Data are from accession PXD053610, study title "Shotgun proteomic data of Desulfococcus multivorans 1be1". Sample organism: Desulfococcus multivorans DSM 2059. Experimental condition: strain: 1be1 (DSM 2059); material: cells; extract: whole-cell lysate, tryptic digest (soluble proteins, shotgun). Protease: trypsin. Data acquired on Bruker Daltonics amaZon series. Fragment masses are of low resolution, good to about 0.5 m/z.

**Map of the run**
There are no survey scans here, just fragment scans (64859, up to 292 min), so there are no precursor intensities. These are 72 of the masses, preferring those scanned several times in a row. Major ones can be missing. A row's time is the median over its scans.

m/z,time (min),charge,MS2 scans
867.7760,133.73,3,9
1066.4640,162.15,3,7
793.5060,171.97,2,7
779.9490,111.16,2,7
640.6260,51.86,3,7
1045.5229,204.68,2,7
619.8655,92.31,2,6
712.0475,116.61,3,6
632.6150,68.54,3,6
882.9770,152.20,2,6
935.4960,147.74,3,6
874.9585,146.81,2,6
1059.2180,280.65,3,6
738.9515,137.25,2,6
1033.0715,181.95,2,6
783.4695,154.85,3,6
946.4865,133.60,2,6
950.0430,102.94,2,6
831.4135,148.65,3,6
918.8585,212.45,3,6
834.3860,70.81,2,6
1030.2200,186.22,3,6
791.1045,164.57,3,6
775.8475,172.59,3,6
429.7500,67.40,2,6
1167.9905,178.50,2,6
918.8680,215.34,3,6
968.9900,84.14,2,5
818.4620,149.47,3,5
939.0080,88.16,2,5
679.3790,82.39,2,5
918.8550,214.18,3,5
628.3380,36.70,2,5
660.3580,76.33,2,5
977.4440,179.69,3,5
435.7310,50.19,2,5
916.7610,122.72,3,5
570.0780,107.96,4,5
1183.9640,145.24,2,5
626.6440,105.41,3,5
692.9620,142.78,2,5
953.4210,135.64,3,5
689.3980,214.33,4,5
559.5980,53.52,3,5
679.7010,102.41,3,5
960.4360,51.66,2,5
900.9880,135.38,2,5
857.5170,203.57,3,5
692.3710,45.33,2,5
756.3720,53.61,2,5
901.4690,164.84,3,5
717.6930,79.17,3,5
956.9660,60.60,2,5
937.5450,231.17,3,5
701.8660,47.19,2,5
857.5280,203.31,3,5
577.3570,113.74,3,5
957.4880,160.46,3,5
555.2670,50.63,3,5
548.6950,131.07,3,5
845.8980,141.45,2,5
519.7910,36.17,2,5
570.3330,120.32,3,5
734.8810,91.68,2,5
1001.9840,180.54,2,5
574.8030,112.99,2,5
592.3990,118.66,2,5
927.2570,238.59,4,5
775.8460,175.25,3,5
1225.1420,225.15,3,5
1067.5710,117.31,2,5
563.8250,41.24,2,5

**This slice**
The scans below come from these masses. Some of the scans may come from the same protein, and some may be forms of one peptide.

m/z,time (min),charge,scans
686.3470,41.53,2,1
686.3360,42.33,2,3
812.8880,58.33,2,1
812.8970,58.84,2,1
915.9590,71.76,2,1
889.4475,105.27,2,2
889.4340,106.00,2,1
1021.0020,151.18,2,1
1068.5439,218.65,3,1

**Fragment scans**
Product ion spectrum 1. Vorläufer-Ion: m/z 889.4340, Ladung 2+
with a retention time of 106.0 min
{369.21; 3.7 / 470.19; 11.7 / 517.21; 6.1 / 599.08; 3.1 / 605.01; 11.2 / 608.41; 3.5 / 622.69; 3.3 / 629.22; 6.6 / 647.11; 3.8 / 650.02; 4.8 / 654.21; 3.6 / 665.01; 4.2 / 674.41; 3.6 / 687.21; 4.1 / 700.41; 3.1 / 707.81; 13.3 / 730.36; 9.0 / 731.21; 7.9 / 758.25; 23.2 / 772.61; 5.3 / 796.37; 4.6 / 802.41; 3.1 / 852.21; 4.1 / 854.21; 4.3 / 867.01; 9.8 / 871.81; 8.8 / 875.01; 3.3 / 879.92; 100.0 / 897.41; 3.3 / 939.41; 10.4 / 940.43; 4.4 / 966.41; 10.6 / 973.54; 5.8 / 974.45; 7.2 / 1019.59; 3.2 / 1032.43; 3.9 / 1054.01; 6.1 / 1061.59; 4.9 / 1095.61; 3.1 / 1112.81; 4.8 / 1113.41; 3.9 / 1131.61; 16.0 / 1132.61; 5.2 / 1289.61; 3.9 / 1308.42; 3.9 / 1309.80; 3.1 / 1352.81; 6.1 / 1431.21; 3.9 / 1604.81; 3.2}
Best candidate: SFEGLIASGSVMETGHR
Estimated probability: 99%
From: Response regulator receiver modulated CBS domain protein (dsmv_1947, S7V4J1)
Interpreted peaks: [(369.21, "y3"), (470.19, "y4"), (730.36, "y6"), (973.54, "y9"), (1131.61, "y11"), (707.81, "y14++"), (772.61, "y15++"), (1113.41, "y11-H2O"), (700.41, "b7-H2O"), (1132.61, "y11 isotope")]

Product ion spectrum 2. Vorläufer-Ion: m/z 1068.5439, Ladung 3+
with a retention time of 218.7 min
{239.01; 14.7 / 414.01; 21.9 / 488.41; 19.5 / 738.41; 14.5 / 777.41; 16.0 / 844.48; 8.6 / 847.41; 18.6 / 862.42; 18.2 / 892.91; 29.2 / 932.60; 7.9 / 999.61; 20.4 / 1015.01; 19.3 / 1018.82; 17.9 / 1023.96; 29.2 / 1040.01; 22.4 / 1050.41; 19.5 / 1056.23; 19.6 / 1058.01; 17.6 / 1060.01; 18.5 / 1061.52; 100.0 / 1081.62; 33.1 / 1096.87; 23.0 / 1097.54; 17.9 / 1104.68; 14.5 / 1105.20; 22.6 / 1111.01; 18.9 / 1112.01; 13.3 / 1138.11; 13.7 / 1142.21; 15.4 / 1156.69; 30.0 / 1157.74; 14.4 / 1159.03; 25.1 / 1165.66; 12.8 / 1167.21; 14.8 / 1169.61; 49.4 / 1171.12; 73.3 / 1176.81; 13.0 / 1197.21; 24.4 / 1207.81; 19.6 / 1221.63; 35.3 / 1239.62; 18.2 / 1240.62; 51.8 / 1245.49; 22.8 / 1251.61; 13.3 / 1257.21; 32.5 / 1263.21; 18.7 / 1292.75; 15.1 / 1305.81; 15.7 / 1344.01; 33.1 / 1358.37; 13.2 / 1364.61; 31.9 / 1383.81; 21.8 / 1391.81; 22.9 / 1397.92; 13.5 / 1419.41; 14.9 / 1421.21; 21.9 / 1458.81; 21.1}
Best candidate: GLDTTMAATGEEAVDILTKEPMDVVVLDIR as its M+1 isotope
Estimated probability: 80%
Other possibilities: something else (prob. 20%)
From: Response regulator receiver modulated CBS domain protein (dsmv_1947, S7V4J1), if the peptide is right
Interpreted peaks: [(1156.69, "y10"), (1171.12, "y21++"), (1221.63, "y22++"), (1257.21, "y23++"), (1292.75, "y24++"), (1358.37, "y25++"), (488.41, "b5"), (862.42, "b9"), (1023.96, "b20++"), (1138.11, "b22++"), (1245.49, "b24++"), (1344.01, "b26++"), (844.48, "b9-H2O"), (1015.01, "b20-H2O++"), (1391.81, "b27-H2O++"), (1157.74, "y10 isotope")]

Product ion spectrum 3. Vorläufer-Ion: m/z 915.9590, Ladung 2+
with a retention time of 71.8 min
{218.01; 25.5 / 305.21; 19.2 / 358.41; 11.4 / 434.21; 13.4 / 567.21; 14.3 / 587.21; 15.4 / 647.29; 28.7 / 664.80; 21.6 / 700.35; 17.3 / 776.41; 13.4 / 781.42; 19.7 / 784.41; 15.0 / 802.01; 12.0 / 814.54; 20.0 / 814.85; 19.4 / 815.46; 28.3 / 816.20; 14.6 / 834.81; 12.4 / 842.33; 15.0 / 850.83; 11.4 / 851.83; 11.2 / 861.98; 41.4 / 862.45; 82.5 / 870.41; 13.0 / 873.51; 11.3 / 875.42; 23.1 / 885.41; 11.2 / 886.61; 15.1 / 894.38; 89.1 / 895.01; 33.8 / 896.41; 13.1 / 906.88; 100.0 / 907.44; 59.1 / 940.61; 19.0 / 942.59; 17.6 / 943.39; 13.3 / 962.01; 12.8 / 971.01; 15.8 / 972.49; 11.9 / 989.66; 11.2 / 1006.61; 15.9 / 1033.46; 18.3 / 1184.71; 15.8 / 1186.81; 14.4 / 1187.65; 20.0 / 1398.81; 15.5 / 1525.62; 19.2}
Best candidate: SDTQVIMLTGHGGVESAK as its M+1 isotope
Estimated probability: 90%
Other possibilities: SDTQ[Deamidated]VIMLTGHGGVESAK (prob. 10%)
A deamidated peptide is hard to tell from a heavier isotope of the unmodified one.
From: Response regulator receiver modulated CBS domain protein (dsmv_1947, S7V4J1)
Interpreted peaks (first sequence): [(218.01, "y2"), (305.21, "y3"), (434.21, "y4"), (647.29, "y7"), (784.41, "y8"), (942.59, "y10"), (1186.81, "y12"), (1398.81, "y14"), (814.54, "y16++"), (989.66, "b9"), (1525.62, "b15"), (870.41, "b8-H2O"), (972.49, "b9-NH3"), (906.88, "precursor-H2O++"), (907.44, "precursor-NH3++")]

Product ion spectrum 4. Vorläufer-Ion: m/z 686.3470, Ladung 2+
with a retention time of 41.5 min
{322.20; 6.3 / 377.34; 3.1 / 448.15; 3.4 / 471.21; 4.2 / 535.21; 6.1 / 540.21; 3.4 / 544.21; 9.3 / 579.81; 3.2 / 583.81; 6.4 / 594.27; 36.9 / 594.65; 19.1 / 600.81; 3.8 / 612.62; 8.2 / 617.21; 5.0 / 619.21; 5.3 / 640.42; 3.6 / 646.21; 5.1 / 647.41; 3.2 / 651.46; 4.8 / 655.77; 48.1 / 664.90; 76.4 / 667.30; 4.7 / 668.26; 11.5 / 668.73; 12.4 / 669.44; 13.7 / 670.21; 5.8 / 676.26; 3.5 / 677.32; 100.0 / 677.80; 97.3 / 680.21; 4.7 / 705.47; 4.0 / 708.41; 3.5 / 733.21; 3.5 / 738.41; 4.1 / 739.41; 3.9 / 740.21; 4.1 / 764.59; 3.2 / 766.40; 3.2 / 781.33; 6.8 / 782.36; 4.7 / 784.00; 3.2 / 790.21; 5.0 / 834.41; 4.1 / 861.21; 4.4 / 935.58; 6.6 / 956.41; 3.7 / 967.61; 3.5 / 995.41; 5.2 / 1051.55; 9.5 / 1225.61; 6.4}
Best candidate: AIHDTEAWATEK
Estimated probability: 99%
From: Response regulator receiver modulated CBS domain protein (dsmv_1947, S7V4J1)
Interpreted peaks: [(377.34, "y3"), (448.15, "y4"), (705.47, "y6"), (834.41, "y7"), (935.58, "y8"), (594.27, "y10++"), (322.20, "b3"), (667.30, "b6"), (738.41, "b7"), (995.41, "b9"), (1225.61, "b11"), (677.32, "precursor-H2O++")]

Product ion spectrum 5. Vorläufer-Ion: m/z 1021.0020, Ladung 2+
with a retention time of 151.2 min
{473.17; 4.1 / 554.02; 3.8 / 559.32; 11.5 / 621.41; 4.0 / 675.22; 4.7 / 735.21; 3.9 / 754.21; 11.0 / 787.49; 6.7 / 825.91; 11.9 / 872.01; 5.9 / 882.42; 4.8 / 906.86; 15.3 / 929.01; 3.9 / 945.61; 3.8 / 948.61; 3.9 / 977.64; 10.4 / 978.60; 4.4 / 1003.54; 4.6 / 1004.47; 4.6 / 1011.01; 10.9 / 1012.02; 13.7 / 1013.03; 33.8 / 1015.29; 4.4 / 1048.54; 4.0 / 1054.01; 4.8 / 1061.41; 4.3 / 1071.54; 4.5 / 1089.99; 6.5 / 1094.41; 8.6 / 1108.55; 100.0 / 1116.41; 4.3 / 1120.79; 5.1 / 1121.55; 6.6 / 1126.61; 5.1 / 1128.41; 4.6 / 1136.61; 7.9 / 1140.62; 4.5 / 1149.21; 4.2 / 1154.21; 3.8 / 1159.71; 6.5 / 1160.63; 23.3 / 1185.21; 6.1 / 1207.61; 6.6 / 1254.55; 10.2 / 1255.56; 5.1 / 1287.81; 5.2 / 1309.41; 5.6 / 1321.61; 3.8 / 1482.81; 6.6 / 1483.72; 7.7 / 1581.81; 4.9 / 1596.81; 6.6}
Best candidate: GAFDYLSKPC[Carbamidomethyl]DIDLLVSK
Estimated probability: 90%
From: Response regulator receiver modulated CBS domain protein (dsmv_1947, S7V4J1)
Interpreted peaks: [(559.32, "y5"), (787.49, "y7"), (1159.71, "y10"), (1287.81, "y11"), (825.91, "y14++"), (754.21, "b7"), (882.42, "b8"), (1254.55, "b11"), (1482.81, "b13"), (1121.55, "b10-H2O"), (1012.02, "precursor-H2O++"), (1255.56, "b11 isotope"), (1483.72, "b13 isotope")]

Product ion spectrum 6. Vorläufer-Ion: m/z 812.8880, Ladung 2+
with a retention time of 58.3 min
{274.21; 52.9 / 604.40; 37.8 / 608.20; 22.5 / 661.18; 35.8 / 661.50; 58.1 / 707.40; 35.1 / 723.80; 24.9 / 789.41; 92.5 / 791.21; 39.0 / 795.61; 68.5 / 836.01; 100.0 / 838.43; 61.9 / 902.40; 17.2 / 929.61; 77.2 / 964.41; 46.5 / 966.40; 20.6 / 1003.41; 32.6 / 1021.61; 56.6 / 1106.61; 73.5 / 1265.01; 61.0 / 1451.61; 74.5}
Best candidate: VEEYTTIQGDQSVR
Estimated probability: 99%
From: Response regulator receiver modulated CBS domain protein (dsmv_1947, S7V4J1)
Interpreted peaks: [(274.21, "y2"), (604.40, "y5"), (661.50, "y6"), (789.41, "y7"), (902.40, "y8"), (1003.41, "y9"), (964.41, "b8"), (1021.61, "b9")]

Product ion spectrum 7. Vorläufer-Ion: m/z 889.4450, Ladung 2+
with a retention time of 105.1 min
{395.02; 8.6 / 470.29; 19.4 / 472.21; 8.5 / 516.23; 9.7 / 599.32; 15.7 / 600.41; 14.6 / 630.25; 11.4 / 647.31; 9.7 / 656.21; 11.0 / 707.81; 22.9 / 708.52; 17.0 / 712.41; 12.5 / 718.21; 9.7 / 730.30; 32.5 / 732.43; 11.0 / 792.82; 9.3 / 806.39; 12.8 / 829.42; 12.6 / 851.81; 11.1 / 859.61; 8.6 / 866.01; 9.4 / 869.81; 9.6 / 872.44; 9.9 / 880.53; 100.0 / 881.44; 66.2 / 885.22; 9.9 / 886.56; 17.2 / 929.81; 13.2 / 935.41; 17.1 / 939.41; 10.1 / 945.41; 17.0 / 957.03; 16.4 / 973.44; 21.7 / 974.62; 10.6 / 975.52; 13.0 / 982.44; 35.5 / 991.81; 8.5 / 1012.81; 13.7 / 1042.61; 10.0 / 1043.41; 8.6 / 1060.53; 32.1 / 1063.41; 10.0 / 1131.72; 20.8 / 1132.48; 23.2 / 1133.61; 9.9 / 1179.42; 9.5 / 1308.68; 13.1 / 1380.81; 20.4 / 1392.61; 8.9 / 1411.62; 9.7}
The same precursor as scan 1. The peaks in common include that scan's y4, y6, y9 and y14++.
Best candidate: SFEGLIASGSVMETGHR
Estimated probability: 99%
From: Response regulator receiver modulated CBS domain protein (dsmv_1947, S7V4J1)
Interpreted peaks: [(470.29, "y4"), (599.32, "y5"), (730.30, "y6"), (829.42, "y7"), (973.44, "y9"), (1060.53, "y10"), (707.81, "y14++"), (647.31, "b6"), (1308.68, "b13"), (516.23, "b5-H2O"), (880.53, "precursor-H2O++"), (974.62, "y9 isotope")]

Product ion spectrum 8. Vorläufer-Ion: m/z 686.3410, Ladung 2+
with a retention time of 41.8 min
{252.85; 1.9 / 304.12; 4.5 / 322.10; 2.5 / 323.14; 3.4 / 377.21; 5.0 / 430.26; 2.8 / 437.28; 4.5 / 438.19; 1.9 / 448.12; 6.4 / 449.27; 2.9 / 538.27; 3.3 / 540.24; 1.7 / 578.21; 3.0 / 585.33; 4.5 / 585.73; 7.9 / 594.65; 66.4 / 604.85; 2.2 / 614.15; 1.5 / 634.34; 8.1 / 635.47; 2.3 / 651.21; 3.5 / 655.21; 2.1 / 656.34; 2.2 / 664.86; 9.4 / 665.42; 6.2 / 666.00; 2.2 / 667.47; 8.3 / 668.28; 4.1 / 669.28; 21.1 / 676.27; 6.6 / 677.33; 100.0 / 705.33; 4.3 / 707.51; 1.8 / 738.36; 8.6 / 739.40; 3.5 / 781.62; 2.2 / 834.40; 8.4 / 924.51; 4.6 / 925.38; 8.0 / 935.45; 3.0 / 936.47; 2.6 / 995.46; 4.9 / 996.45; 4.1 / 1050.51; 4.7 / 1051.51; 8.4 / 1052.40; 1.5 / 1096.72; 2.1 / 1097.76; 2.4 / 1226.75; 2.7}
Same precursor as scan 4 and at about the same time. Shared peaks include that scan's b7, b9, y3, y4, y6, y7, y8 and y10++.
Best candidate: AIHDTEAWATEK
Estimated probability: 99%
From: Response regulator receiver modulated CBS domain protein (dsmv_1947, S7V4J1)
Interpreted peaks: [(377.21, "y3"), (448.12, "y4"), (634.34, "y5"), (705.33, "y6"), (834.40, "y7"), (935.45, "y8"), (1050.51, "y9"), (594.65, "y10++"), (322.10, "b3"), (437.28, "b4"), (538.27, "b5"), (667.47, "b6"), (738.36, "b7"), (924.51, "b8"), (995.46, "b9"), (430.26, "y4-H2O"), (304.12, "b3-H2O"), (677.33, "precursor-H2O++"), (635.47, "y5 isotope"), (668.28, "b6 isotope"), (739.40, "b7 isotope")]

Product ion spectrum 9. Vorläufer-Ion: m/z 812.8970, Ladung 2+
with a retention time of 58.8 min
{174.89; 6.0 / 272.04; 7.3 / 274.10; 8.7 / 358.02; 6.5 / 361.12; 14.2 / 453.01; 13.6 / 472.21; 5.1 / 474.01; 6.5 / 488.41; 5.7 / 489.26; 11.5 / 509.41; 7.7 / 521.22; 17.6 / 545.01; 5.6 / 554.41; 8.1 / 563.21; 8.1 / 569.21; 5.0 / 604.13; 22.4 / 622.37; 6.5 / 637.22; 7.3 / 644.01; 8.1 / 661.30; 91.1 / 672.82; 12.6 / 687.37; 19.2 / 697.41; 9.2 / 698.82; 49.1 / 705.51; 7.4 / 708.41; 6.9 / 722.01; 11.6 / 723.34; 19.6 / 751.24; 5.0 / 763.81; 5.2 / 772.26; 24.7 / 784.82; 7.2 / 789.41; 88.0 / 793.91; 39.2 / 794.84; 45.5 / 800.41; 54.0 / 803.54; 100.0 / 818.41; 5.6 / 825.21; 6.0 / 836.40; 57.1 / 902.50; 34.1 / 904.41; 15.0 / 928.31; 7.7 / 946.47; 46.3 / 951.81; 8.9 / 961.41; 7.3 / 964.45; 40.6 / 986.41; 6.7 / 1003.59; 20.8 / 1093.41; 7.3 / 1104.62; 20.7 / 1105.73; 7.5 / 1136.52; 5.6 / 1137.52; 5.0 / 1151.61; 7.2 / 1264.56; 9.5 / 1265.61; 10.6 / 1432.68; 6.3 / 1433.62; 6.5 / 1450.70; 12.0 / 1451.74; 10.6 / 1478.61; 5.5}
Same precursor as scan 6. Shared peaks include scan 6's b8, y2, y6, y7, y8 and y9.
Best candidate: VEEYTTIQGDQSVR
Estimated probability: 99%
From: Response regulator receiver modulated CBS domain protein (dsmv_1947, S7V4J1)
Interpreted peaks: [(274.10, "y2"), (361.12, "y3"), (489.26, "y4"), (661.30, "y6"), (789.41, "y7"), (902.50, "y8"), (1003.59, "y9"), (1104.62, "y10"), (698.82, "y12++"), (358.02, "b3"), (521.22, "b4"), (622.37, "b5"), (723.34, "b6"), (836.40, "b7"), (964.45, "b8"), (1136.52, "b10"), (1264.56, "b11"), (1450.70, "b13"), (472.21, "y4-NH3"), (986.41, "y9-NH3"), (818.41, "b7-H2O"), (946.47, "b8-H2O"), (1432.68, "b13-H2O"), (1433.62, "b13-NH3"), (604.13, "b5-H2O or y5"), (803.54, "precursor-H2O++"), (1105.73, "y10 isotope"), (1137.52, "b10 isotope"), (1451.74, "b13 isotope")]

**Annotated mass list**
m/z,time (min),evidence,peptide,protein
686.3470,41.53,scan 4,AIHDTEAWATEK,Response regulator receiver modulated CBS domain protein (S7V4J1)
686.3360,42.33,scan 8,AIHDTEAWATEK,Response regulator receiver modulated CBS domain protein (S7V4J1)
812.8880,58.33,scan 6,VEEYTTIQGDQSVR,Response regulator receiver modulated CBS domain protein (S7V4J1)
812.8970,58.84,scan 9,VEEYTTIQGDQSVR,Response regulator receiver modulated CBS domain protein (S7V4J1)
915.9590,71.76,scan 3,SDTQVIMLTGHGGVESAK as its M+1 isotope,Response regulator receiver modulated CBS domain protein (S7V4J1)
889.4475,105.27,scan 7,SFEGLIASGSVMETGHR,Response regulator receiver modulated CBS domain protein (S7V4J1)
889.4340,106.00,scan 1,SFEGLIASGSVMETGHR,Response regulator receiver modulated CBS domain protein (S7V4J1)
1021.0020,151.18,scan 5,GAFDYLSKPC[Carbamidomethyl]DIDLLVSK,Response regulator receiver modulated CBS domain protein (S7V4J1)
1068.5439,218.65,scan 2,GLDTTMAATGEEAVDILTKEPMDVVVLDIR as its M+1 isotope (uncertain),"Response regulator receiver modulated CBS domain protein (S7V4J1), if the peptide is right"

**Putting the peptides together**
- Scans 1, 3, 4, 5, 6, 7, 8 and 9: 5 peptides of Response regulator receiver modulated CBS domain protein (dsmv_1947, S7V4J1). These scans cover residues 95-112, 118-135, 142-153, 162-175 and 184-200 of its 323 residues. Scan 2 may belong here too.